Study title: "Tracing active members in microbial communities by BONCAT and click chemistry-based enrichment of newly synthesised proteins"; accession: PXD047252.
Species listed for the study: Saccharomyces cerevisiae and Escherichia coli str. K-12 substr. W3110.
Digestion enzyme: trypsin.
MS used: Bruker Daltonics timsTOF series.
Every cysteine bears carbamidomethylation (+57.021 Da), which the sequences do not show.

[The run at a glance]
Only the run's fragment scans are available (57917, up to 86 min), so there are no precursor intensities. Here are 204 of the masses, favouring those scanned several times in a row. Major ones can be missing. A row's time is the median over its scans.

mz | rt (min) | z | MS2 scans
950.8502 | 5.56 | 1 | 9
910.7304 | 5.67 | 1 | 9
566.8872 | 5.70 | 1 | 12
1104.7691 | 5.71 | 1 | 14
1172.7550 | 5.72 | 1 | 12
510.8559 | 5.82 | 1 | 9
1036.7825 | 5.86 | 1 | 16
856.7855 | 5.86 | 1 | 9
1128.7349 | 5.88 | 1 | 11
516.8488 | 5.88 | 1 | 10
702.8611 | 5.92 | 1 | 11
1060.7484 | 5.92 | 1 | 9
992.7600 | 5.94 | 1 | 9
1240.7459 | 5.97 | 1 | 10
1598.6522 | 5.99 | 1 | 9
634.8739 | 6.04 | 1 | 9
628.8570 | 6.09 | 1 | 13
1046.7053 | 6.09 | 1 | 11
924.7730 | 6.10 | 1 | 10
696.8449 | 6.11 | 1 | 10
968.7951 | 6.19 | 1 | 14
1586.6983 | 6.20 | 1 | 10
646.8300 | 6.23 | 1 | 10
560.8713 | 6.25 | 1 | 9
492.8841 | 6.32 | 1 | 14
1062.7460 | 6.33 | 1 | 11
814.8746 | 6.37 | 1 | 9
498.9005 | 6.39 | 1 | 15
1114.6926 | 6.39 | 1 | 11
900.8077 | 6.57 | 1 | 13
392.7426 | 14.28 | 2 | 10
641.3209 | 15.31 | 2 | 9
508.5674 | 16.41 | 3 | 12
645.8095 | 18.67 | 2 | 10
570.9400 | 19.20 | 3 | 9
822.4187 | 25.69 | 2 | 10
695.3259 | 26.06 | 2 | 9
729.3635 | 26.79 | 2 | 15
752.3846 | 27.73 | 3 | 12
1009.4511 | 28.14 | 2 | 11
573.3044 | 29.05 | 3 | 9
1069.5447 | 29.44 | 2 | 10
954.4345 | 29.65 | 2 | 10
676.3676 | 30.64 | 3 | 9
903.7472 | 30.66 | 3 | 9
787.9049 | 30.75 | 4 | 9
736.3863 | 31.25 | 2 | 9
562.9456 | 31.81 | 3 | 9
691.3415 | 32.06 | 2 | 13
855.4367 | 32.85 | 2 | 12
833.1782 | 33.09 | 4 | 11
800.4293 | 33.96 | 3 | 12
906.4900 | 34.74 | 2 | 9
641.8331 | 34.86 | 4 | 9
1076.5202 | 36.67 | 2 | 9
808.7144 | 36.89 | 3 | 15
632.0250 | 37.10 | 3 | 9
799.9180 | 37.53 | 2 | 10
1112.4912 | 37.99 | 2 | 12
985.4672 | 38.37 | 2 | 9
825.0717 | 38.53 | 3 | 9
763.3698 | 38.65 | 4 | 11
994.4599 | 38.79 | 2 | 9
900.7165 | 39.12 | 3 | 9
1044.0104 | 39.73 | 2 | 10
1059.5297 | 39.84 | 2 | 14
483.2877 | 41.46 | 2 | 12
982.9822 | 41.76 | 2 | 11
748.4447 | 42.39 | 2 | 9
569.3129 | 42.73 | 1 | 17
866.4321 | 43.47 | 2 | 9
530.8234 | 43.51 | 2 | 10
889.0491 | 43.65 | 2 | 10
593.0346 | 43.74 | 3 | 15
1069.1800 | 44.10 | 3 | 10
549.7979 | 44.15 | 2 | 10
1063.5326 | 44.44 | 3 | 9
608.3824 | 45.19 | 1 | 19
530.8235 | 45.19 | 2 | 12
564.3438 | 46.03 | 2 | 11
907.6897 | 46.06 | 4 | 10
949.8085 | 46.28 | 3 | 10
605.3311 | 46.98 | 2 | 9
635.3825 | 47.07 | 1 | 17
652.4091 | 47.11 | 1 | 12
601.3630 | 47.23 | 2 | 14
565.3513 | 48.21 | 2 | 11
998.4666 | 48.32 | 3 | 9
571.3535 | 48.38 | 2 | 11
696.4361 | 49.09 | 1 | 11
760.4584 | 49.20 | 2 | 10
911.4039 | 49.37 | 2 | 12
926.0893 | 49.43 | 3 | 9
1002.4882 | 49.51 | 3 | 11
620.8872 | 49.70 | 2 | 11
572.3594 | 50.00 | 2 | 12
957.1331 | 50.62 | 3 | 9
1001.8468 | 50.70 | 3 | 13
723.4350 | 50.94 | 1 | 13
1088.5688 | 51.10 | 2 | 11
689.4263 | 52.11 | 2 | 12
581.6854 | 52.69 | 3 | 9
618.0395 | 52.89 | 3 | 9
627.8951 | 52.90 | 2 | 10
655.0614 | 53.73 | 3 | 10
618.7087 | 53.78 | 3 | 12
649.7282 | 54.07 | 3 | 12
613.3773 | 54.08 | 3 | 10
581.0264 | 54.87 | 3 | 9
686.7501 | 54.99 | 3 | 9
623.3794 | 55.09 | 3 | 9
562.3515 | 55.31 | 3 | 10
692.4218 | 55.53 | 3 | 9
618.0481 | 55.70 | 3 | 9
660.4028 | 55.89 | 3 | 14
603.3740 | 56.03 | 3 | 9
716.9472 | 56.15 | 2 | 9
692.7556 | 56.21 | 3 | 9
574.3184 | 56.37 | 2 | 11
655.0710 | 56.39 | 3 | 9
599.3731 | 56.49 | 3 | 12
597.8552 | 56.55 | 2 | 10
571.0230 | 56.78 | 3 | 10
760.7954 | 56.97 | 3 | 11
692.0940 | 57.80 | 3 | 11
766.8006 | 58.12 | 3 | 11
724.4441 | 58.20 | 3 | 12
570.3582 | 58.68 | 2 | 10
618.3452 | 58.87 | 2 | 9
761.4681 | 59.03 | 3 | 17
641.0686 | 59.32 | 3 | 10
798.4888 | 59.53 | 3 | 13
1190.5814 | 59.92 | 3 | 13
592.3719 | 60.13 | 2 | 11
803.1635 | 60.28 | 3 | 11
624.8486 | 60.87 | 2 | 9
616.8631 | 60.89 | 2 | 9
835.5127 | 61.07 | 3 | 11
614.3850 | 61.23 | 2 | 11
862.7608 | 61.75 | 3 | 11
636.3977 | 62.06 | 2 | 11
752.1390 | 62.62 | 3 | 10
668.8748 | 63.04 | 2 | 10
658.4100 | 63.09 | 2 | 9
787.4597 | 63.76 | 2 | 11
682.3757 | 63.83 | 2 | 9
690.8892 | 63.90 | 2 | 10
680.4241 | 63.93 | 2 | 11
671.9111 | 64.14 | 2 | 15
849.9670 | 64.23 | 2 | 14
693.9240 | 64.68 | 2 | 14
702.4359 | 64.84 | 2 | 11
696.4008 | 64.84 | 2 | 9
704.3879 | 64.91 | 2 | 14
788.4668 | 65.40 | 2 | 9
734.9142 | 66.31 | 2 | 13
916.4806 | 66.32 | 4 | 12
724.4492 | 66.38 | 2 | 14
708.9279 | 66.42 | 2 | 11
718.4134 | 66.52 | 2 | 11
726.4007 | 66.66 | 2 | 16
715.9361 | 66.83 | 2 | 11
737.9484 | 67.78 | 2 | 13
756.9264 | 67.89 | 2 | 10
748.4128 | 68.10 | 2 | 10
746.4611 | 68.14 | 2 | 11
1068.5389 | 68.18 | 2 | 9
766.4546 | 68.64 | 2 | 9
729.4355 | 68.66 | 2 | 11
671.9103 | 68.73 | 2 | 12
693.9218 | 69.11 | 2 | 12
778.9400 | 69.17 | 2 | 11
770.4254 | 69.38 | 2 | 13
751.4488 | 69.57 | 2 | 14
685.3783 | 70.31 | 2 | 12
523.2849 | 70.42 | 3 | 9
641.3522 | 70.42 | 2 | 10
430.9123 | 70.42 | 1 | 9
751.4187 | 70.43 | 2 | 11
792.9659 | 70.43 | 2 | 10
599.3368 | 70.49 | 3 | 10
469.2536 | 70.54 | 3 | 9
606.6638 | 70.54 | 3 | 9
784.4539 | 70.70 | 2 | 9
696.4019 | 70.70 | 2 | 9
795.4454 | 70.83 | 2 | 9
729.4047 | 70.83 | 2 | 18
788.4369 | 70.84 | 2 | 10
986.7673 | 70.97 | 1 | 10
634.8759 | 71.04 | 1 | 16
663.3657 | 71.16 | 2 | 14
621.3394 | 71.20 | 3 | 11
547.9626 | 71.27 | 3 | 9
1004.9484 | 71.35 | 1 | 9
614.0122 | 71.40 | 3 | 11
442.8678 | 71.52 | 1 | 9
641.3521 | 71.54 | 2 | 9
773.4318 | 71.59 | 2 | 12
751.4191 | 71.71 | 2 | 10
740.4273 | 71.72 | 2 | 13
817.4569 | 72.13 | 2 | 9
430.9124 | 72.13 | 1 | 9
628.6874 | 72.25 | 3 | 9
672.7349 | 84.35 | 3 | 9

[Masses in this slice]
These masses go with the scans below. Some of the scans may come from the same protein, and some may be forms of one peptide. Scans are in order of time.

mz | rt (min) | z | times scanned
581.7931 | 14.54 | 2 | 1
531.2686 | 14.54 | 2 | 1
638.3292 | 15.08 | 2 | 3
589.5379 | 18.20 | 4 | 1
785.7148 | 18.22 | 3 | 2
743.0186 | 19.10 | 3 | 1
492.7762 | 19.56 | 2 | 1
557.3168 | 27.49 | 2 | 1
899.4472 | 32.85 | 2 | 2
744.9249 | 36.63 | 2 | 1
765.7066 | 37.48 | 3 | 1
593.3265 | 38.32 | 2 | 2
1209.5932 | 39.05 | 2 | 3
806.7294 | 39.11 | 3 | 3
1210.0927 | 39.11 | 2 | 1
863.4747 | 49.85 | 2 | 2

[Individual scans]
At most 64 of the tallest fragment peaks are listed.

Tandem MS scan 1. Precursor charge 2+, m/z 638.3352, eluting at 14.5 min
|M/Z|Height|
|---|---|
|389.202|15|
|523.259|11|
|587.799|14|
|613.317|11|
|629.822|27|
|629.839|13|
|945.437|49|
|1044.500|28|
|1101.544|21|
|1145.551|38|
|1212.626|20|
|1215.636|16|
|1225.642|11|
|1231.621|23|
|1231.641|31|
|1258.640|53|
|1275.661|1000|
Fragment ions:
1101.544 → b10
945.437 → y8-NH3
1044.500 → y9-NH3
1145.551 → y10-NH3
629.822 → prec-NH3++
1275.661 → prec
Candidate: ITVGTREESQR
P(correct): 60%
Protein: Histidinol-phosphate aminotransferase (hisC, Q9S5G6), if the peptide is right

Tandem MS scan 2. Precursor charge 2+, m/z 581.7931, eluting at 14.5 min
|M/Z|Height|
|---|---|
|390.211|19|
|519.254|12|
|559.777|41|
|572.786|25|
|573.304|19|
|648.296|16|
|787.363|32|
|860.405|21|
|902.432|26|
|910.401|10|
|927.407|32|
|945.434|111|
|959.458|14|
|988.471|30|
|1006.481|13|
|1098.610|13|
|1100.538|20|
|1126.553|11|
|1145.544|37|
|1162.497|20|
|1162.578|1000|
Fragment ions:
390.211 → y3 +SQR
519.254 → y4 +E
648.296 → y5 +E
860.405 → b8
988.471 → b9 +Q
787.363 → y6-NH3
945.434 → y8-NH3
572.786 → prec-H2O++
1162.578 → prec
Candidate: TVGTREESQR
P(correct): 99%
Protein: Histidinol-phosphate aminotransferase (hisC, Q9S5G6)

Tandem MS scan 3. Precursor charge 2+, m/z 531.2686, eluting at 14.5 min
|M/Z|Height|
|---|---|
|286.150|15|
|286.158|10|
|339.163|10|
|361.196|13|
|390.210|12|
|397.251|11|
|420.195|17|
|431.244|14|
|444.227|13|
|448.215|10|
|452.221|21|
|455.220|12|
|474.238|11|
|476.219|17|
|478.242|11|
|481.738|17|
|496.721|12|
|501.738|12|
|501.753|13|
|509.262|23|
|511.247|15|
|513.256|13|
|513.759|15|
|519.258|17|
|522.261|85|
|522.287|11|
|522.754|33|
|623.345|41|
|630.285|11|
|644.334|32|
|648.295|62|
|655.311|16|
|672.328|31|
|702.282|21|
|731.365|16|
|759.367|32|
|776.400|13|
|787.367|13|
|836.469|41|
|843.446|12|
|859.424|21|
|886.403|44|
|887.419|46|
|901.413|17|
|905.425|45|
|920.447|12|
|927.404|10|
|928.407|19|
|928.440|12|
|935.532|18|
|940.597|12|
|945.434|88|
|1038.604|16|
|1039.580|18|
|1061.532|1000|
Relative to scan 2, this peptide measures about 101.05 Da lighter. The peaks in common include scan 2's y3, y4 and y5. Moved by the same mass: scan 2's b8 to 759.367 (b7 here), b9 to 887.419 (b8 here).
Fragment ions:
390.210 → y3 +SQR
519.258 → y4 +E
648.295 → y5 +E
481.738 → y8++ +GTR
672.328 → b6
759.367 → b7 +S
887.419 → b8 +Q
286.150 → y2-NH3
630.285 → y5-H2O
787.367 → y6-NH3
444.227 → y7-H2O++
945.434 → y8-NH3
655.311 → b6-NH3
644.334 → a6
731.365 → a7
859.424 → a8
522.261 → prec-H2O++
522.754 → prec-NH3++
1061.532 → prec
Candidate: VGTREESQR
P(correct): 99%
Protein: Histidinol-phosphate aminotransferase (hisC, Q9S5G6)

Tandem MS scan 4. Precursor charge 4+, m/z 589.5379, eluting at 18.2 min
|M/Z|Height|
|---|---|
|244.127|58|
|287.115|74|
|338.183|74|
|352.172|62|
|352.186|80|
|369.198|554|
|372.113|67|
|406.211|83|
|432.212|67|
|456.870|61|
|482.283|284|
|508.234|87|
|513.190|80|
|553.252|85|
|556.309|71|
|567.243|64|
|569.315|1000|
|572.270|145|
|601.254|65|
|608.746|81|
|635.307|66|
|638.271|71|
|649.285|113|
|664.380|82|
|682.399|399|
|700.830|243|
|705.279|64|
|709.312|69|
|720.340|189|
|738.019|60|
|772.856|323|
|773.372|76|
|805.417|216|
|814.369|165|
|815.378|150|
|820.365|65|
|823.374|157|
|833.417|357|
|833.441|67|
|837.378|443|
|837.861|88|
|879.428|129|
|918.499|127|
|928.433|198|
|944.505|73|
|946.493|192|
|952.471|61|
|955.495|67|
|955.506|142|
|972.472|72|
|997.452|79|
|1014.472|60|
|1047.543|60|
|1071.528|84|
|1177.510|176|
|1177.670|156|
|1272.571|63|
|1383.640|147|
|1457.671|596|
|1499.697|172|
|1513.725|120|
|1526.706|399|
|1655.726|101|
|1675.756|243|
Fragment ions:
369.198 → y3 +HGR
482.283 → y4 +L
569.315 → y5 +S
682.399 → y6 +I
955.495 → y9 +GSE
700.830 → b12++
1457.671 → b13 +G
772.856 → b14++ +S
837.378 → b15++ +E
352.172 → y3-NH3
664.380 → y6-H2O
1383.640 → b12-NH3
720.340 → b13-H2O++
1526.706 → b14-H2O
1655.726 → b15-H2O
928.433 → b17-H2O++
244.127 → internal TAA
338.183 → internal SLH
Candidate: KLNDDRHYTAADGSEISLHGR
P(correct): 90%
Protein: Malate synthase G (glcB, P37330)

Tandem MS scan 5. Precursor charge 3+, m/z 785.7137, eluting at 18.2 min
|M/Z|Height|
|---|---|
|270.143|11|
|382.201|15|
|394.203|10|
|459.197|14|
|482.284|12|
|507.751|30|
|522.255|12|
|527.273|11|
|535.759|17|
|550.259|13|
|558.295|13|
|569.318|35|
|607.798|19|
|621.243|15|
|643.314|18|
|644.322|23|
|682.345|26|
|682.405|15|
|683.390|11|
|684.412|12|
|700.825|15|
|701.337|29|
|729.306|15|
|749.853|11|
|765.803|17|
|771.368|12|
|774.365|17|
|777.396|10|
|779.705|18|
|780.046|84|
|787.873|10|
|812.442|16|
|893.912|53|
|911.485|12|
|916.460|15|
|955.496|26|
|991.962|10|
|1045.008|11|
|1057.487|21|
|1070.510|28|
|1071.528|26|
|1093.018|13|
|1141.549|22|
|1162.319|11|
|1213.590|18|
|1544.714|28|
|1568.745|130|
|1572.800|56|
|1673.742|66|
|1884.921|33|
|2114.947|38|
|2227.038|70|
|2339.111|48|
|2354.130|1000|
The same neutral mass as scan 4, in a different charge state and at about the same time. The peaks in common include that scan's b12++, y4, y5, y6 and y9.
Fragment ions:
482.284 → y4
569.318 → y5 +S
682.405 → y6 +I
955.496 → y9 +GSE
1070.510 → y10 +D
535.759 → y10++
1141.549 → y11 +A
1884.921 → y17
1057.487 → y19++ +ND
2227.038 → y20 +L
607.798 → b10++
643.314 → b11++ +A
700.825 → b12++ +D
1544.714 → b14 +GS
1673.742 → b15 +E
893.912 → b16++ +I
991.962 → y18-NH3++
779.705 → prec-H2O+++
780.046 → prec-NH3+++
Candidate: KLNDDRHYTAADGSEISLHGR
P(correct): 99%
Protein: Malate synthase G (glcB, P37330)

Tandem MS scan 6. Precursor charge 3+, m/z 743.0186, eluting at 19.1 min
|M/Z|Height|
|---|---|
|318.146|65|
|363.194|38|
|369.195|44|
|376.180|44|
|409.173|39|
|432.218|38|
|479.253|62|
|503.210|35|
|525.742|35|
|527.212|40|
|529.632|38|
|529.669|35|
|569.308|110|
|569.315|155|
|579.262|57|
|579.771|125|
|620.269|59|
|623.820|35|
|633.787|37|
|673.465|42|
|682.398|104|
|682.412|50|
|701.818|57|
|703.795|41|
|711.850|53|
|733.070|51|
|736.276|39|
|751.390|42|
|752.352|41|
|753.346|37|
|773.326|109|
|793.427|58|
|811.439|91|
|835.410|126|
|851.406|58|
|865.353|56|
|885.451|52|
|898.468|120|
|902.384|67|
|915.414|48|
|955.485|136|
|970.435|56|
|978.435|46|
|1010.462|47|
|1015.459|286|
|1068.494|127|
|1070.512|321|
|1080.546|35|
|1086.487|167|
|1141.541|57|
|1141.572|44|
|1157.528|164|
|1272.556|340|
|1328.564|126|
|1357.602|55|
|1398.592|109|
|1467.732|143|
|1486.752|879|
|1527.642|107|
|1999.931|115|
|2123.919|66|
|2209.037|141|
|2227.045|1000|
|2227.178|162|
Compared with scan 5, this peptide measures about 128.09 Da lighter. The peaks in common include that scan's y5, y6, y9, y10 and y11. Shifted by that mass, divided by the ion's charge: that scan's b11++ to 579.262 (b10++ here).
Fragment ions:
369.195 → y3 +HGR
569.315 → y5 +SL
682.398 → y6 +I
811.439 → y7 +E
898.468 → y8 +S
955.485 → y9 +G
1070.512 → y10 +D
1141.572 → y11 +A
885.451 → y16++
1999.931 → y18 +DD
376.180 → b6++
1015.459 → b8 +YT
1086.487 → b9 +A
1157.528 → b10 +A
579.262 → b10++
1272.556 → b11 +D
773.326 → b14++ +GSE
793.427 → y7-H2O
1068.494 → b9-H2O
1398.592 → b13-H2O
1527.642 → b14-H2O
2227.045 → prec
Candidate: LNDDRHYTAADGSEISLHGR
P(correct): 99%
Protein: Malate synthase G (glcB, P37330)

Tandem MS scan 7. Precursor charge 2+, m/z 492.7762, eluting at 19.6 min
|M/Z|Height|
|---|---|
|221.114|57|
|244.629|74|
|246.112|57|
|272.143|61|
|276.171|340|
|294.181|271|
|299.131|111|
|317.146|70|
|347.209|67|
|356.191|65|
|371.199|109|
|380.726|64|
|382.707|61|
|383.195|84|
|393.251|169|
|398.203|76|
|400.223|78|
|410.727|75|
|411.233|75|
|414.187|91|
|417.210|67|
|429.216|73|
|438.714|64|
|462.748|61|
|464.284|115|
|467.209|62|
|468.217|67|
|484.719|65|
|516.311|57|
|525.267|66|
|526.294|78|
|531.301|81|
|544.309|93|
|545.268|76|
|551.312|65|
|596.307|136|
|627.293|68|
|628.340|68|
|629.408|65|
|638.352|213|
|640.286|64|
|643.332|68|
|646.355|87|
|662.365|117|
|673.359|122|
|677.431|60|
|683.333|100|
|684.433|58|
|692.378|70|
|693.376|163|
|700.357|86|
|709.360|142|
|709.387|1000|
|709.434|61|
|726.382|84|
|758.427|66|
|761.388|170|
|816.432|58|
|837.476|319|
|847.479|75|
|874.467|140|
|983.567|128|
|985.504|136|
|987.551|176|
Fragment ions:
294.181 → y2 +FK
393.251 → y3 +V
464.284 → y4 +A
551.312 → y5 +S
638.352 → y6 +S
709.387 → y7 +A
837.476 → y8 +K
276.171 → b2 +FK
347.209 → b3 +A
417.210 → b4-NH3
673.359 → b7-H2O
410.727 → b8-H2O++
317.146 → internal ASSA
411.233 → b8-H2O++ isotope
Candidate: FKASSAVFK
P(correct): 99%
Protein: Histidinol-phosphate aminotransferase (hisC, Q9S5G6)

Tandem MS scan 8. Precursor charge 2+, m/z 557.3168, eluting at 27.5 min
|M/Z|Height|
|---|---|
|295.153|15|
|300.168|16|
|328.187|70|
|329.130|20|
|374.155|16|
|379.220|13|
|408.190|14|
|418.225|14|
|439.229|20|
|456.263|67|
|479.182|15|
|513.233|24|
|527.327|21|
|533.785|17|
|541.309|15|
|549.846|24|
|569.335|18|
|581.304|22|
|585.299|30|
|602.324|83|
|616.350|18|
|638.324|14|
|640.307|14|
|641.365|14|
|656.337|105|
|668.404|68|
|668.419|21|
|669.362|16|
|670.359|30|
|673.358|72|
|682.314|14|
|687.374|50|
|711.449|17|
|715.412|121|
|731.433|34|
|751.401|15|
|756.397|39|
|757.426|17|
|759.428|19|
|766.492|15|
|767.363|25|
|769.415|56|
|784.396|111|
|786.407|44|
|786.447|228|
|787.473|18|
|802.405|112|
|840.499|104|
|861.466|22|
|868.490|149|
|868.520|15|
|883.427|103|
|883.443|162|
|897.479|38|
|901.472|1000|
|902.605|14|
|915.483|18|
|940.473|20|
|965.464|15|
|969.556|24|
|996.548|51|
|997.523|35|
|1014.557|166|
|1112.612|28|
Fragment ions:
602.324 → y5
715.412 → y6 +L
786.447 → y7 +A
901.472 → y8 +D
1014.557 → y9 +I
328.187 → b3 +VID
668.404 → b6 +ALR
868.490 → b8 +AE
996.548 → b9 +Q
585.299 → y5-NH3
769.415 → y7-NH3
997.523 → y9-NH3
840.499 → a8
Candidate: VIDALRAEQV
P(correct): 99%
Protein: Histidinol-phosphate aminotransferase (hisC, Q9S5G6)

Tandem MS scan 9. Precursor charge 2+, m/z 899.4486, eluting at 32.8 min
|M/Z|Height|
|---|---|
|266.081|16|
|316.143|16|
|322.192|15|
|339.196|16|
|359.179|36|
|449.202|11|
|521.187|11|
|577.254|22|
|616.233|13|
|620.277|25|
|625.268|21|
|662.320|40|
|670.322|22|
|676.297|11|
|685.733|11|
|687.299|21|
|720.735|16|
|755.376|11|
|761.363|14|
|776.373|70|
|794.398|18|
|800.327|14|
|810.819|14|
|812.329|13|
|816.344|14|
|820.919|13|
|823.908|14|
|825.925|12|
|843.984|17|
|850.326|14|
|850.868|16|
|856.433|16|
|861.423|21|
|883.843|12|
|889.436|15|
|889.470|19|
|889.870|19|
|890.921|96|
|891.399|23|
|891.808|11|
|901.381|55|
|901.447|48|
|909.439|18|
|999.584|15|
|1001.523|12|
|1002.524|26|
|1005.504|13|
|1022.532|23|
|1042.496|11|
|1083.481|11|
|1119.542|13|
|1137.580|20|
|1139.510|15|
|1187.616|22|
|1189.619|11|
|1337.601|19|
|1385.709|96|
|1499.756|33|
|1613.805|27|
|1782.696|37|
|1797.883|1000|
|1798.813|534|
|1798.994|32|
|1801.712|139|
Fragment ions:
322.192 → y2 +FR
662.320 → y5 +PQD
776.373 → y6 +N
889.436 → y7 +I
1002.524 → y8 +L
1187.616 → y10 +GQ
1385.709 → y12 +PT
1499.756 → y13 +N
1613.805 → y14 +N
909.439 → b9
1022.532 → b10 +I
1005.504 → b10-NH3
1119.542 → b11-NH3
890.921 → prec-NH3++
1797.883 → prec
Candidate: SPNNPTGQLINPQDFR
P(correct): 99%
Protein: Histidinol-phosphate aminotransferase (hisC, Q9S5G6)

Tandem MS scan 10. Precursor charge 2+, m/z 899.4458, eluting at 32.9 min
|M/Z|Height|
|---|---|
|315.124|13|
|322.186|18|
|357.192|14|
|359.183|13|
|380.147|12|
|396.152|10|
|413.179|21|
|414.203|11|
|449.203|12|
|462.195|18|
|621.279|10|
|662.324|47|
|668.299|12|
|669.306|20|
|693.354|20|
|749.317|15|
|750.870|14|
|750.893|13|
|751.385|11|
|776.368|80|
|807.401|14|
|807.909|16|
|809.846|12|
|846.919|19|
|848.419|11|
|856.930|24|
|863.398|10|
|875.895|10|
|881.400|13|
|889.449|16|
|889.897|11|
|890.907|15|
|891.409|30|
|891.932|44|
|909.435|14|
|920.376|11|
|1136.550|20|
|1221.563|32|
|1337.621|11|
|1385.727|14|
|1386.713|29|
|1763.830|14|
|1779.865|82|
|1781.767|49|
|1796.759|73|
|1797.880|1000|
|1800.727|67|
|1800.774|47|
The same precursor as scan 9 and at about the same time. Shared peaks include that scan's b9, y2, y5, y6, y7 and y12.
Fragment ions:
322.186 → y2 +FR
662.324 → y5 +PQD
776.368 → y6 +N
889.449 → y7 +I
1385.727 → y12
693.354 → y12++
807.401 → y14++ +NN
413.179 → b4
668.299 → b7 +PTG
909.435 → b9 +QL
1136.550 → b11 +IN
846.919 → y15-H2O++
396.152 → b4-NH3
1797.880 → prec
807.909 → y14++ isotope
Candidate: SPNNPTGQLINPQDFR
P(correct): 90%
Protein: Histidinol-phosphate aminotransferase (hisC, Q9S5G6)

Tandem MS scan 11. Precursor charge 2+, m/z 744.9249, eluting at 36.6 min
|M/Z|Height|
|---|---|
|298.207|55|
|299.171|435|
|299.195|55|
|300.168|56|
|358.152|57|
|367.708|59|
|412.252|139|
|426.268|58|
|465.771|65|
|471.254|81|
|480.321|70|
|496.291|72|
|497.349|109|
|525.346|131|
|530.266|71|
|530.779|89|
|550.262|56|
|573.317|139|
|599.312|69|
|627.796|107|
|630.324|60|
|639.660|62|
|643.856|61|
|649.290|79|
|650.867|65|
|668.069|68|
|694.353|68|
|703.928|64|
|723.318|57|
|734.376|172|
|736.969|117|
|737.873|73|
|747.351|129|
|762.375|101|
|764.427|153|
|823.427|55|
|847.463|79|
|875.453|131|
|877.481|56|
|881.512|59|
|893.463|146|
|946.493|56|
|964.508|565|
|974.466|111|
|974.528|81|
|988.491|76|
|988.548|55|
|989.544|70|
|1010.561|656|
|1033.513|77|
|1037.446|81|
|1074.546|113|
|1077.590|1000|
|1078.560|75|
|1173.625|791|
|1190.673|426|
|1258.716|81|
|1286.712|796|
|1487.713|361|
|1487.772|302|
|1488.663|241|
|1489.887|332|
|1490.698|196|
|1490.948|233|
Fragment ions:
764.427 → y6
893.463 → y7 +E
964.508 → y8 +A
1077.590 → y9 +I
1190.673 → y10 +I
299.171 → b3 +VAQ
412.252 → b4 +I
525.346 → b5 +I
881.512 → b8 +AER
1010.561 → b9 +E
1173.625 → b10 +Y
1286.712 → b11 +L
643.856 → b11++
875.453 → y7-H2O
946.493 → y8-H2O
530.779 → y9-NH3++
650.867 → y11-H2O++
1258.716 → a11
426.268 → internal AQII
Candidate: VAQIIAEREYLIA
P(correct): 99%
Protein: Histidinol-phosphate aminotransferase (hisC, Q9S5G6)

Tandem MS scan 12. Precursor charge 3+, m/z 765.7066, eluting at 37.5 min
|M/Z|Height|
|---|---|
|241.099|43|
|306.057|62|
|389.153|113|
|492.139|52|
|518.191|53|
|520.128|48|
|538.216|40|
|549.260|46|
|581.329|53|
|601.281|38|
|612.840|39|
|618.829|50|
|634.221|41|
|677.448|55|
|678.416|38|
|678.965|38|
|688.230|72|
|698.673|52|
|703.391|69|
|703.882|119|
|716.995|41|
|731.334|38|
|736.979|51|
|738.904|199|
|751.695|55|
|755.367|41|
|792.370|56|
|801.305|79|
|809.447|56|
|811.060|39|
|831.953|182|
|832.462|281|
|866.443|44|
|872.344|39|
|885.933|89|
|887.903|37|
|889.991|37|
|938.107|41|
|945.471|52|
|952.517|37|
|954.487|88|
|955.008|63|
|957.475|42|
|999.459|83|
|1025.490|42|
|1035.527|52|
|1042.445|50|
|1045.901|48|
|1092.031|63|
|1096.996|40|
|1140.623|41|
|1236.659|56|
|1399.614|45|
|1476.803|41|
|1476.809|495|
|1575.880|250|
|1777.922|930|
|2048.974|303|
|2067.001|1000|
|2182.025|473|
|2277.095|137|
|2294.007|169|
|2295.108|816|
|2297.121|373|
Fragment ions:
703.391 → y12++
1476.803 → y13 +A
738.904 → y13++
1575.880 → y14 +V
831.953 → y15++ +S
1777.922 → y16 +D
2067.001 → y18 +CE
2182.025 → y19 +D
389.153 → b3 +LDC
518.191 → b4 +E
945.471 → y17-NH3++
2048.974 → y18-H2O
1025.490 → y18-NH3++
801.305 → b7-H2O
872.344 → b8-H2O
1042.445 → b10-H2O
2295.108 → prec
492.139 → internal CEDS
832.462 → y15++ isotope
Candidate: LDCEDSVAAVDAEDKILLYR
P(correct): 90%
Protein: Malate synthase G (glcB, P37330)

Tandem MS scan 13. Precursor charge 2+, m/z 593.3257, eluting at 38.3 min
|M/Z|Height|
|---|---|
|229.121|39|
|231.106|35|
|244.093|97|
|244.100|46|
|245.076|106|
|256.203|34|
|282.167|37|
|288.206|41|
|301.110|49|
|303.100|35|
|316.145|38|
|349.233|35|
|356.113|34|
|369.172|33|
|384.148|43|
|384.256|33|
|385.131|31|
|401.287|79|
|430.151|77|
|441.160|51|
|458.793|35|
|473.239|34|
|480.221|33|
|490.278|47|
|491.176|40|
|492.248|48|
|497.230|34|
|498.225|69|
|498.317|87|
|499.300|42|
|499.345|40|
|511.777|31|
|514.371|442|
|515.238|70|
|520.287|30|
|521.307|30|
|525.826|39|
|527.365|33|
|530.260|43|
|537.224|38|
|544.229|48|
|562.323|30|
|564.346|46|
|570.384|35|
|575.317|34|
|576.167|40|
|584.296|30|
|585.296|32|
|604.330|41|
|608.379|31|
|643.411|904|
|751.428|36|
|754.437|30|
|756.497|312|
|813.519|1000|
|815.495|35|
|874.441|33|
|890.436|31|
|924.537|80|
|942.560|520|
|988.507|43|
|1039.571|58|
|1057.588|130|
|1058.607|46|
Fragment ions:
288.206 → y2 +IR
401.287 → y3 +L
514.371 → y4 +L
643.411 → y5 +E
756.497 → y6 +I
813.519 → y7 +G
942.560 → y8 +E
1057.588 → y9 +D
244.093 → b3 +GAD
1039.571 → y9-H2O
520.287 → y9-H2O++
245.076 → internal DE
Candidate: GADEGIELLIR
P(correct): 99%
Protein: Histidinol-phosphate aminotransferase (hisC, Q9S5G6)

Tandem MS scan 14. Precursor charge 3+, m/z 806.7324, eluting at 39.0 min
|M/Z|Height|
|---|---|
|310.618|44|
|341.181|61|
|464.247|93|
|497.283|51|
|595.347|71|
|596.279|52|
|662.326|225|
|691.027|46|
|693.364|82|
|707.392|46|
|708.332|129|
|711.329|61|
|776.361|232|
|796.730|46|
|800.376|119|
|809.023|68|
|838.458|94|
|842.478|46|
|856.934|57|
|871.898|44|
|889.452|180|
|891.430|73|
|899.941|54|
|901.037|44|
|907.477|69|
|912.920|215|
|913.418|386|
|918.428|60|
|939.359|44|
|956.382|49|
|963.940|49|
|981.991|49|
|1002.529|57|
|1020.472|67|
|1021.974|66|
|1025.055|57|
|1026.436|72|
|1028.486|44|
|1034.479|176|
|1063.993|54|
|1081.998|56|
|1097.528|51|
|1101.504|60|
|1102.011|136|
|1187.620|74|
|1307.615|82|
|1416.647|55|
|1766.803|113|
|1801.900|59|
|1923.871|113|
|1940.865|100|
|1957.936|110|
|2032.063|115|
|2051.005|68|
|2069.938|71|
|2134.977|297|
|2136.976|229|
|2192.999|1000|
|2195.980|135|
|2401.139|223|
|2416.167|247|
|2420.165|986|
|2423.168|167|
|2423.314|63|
Against scan 9, this peptide measures about 620.29 Da heavier. Shared peaks include that scan's y5, y6, y7, y8 and y10.
Fragment ions:
662.326 → y5
776.361 → y6 +N
889.452 → y7 +I
1002.529 → y8 +L
1187.620 → y10 +GQ
693.364 → y12++ +PT
1957.936 → y17
708.332 → b6
1416.647 → b13
1940.865 → y17-NH3
1020.472 → y18-NH3++
1101.504 → y19-H2O++
1102.011 → y19-NH3++
Candidate: VVYVCSPNNPTGQLINPQDFR
P(correct): 90%
Protein: Histidinol-phosphate aminotransferase (hisC, Q9S5G6)

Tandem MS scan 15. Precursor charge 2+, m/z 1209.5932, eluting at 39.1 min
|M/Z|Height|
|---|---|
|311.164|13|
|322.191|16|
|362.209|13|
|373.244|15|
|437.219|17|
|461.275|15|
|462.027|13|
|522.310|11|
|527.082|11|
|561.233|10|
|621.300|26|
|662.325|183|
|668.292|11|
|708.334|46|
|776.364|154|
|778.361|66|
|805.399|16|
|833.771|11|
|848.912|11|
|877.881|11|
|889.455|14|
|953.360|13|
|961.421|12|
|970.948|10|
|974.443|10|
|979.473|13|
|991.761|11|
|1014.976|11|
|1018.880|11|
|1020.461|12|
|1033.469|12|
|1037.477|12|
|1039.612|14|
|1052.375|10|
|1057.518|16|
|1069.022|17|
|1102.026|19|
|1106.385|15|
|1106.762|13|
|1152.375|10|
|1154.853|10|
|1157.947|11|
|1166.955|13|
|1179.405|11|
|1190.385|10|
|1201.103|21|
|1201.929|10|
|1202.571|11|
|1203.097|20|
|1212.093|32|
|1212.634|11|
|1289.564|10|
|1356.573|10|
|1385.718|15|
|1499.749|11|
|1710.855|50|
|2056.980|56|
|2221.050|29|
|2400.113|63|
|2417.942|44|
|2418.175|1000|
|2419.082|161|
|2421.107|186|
Same neutral mass as scan 14, at another charge and at about the same time. Recurring here: scan 14's b6, y5, y6 and y7.
Fragment ions:
322.191 → y2 +FR
437.219 → y3 +D
662.325 → y5 +PQ
776.364 → y6 +N
889.455 → y7 +I
1385.718 → y12
1499.749 → y13 +N
1710.855 → y15 +PN
979.473 → y17++ +CS
2056.980 → y18 +V
362.209 → b3 +VVY
461.275 → b4 +V
621.300 → b5 +C
708.334 → b6 +S
805.399 → b7 +P
1033.469 → b9 +NN
970.948 → y17-NH3++
1102.026 → y19-NH3++
1201.103 → prec-NH3++
2418.175 → prec
Candidate: VVYVCSPNNPTGQLINPQDFR
P(correct): 99%
Protein: Histidinol-phosphate aminotransferase (hisC, Q9S5G6)

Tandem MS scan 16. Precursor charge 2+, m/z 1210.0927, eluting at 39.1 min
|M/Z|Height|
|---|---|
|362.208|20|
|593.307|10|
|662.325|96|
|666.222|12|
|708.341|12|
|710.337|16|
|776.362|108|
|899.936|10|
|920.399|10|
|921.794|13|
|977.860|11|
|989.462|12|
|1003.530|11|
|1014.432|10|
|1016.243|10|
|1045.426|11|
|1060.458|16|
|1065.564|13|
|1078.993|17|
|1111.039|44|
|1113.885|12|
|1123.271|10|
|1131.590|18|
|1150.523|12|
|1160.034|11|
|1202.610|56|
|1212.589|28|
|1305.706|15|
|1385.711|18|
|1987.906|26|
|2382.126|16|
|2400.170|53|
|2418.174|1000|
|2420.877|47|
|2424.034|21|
Fragment ions:
662.325 → y5
776.362 → y6 +N
1385.711 → y12
899.936 → y16++
1111.039 → y19++ +YVC
362.208 → b3 +VVY
708.341 → b6 +VCS
Candidate: VVYVCSPN(deam)NPTGQLINPQDFR
P(correct): 30%
Runners-up: VVYVCSPNNPTGQLINPQDFR as its M+1 isotope - 25%; VVYVCSPNNPTGQLIN(deam)PQDFR - 15%; VVYVCSPNN(deam)PTGQLINPQDFR - 10%
Protein: Histidinol-phosphate aminotransferase (hisC, Q9S5G6), if the peptide is right

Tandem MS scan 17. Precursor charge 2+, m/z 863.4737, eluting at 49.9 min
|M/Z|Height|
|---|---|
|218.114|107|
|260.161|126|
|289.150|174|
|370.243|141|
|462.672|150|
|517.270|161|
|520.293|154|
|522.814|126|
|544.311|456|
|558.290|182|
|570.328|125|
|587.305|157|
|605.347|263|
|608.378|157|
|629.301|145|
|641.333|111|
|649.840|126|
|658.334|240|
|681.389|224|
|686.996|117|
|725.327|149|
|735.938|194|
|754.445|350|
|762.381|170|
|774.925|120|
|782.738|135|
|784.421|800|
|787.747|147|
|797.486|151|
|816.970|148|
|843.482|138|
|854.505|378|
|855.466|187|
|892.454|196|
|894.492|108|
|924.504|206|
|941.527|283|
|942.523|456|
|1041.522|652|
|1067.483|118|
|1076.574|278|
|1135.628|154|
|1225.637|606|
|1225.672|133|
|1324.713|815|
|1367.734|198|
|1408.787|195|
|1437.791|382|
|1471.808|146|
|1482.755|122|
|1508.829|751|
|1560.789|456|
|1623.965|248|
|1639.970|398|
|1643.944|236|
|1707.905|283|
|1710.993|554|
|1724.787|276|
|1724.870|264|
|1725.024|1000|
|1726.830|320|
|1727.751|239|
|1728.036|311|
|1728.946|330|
Fragment ions:
218.114 → y2 +AQ
289.150 → y3 +A
517.270 → y5 +DI
784.421 → y8 +PVA
544.311 → b5
754.445 → b7 +PL
942.523 → b9 +ST
1324.713 → b13
1437.791 → b14 +I
1508.829 → b15 +A
924.504 → b9-H2O
558.290 → internal PYPLS
Candidate: VIAPYPLSTPVADIAAQ
P(correct): 90%
Protein: Histidinol-phosphate aminotransferase (hisC, Q9S5G6)

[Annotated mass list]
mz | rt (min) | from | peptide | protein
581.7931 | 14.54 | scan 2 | TVGTREESQR | hisC
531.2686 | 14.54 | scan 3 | VGTREESQR | hisC
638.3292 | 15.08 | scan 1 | ITVGTREESQR (uncertain) | hisC, if the peptide is right
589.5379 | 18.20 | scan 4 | KLNDDRHYTAADGSEISLHGR | glcB
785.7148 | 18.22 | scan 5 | KLNDDRHYTAADGSEISLHGR | glcB
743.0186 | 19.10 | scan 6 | LNDDRHYTAADGSEISLHGR | glcB
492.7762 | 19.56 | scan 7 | FKASSAVFK | hisC
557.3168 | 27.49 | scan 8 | VIDALRAEQV | hisC
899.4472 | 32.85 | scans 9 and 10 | SPNNPTGQLINPQDFR | hisC
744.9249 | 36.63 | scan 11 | VAQIIAEREYLIA | hisC
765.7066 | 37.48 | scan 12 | LDCEDSVAAVDAEDKILLYR | glcB
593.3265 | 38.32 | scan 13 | GADEGIELLIR | hisC
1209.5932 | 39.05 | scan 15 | VVYVCSPNNPTGQLINPQDFR | hisC
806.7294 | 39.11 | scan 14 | VVYVCSPNNPTGQLINPQDFR | hisC
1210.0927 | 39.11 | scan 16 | VVYVCSPN(deam)NPTGQLINPQDFR (only a guess) | hisC, if the peptide is right
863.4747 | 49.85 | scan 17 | VIAPYPLSTPVADIAAQ | hisC

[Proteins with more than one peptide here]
- Scans 2, 3, 7, 8, 9, 10, 11, 13, 14, 15 and 17: 9 peptides of Histidinol-phosphate aminotransferase (hisC, Q9S5G6). These scans cover residues 83-93, 149-169, 239-255, 269-281, 304-312 and 337-356 of its 356 residues. Scans 1 and 16 may belong here too.
- Scans 4, 5, 6 and 12: 3 peptides of Malate synthase G (glcB, P37330). These scans cover residues 269-288 and 312-332 of its 723 residues.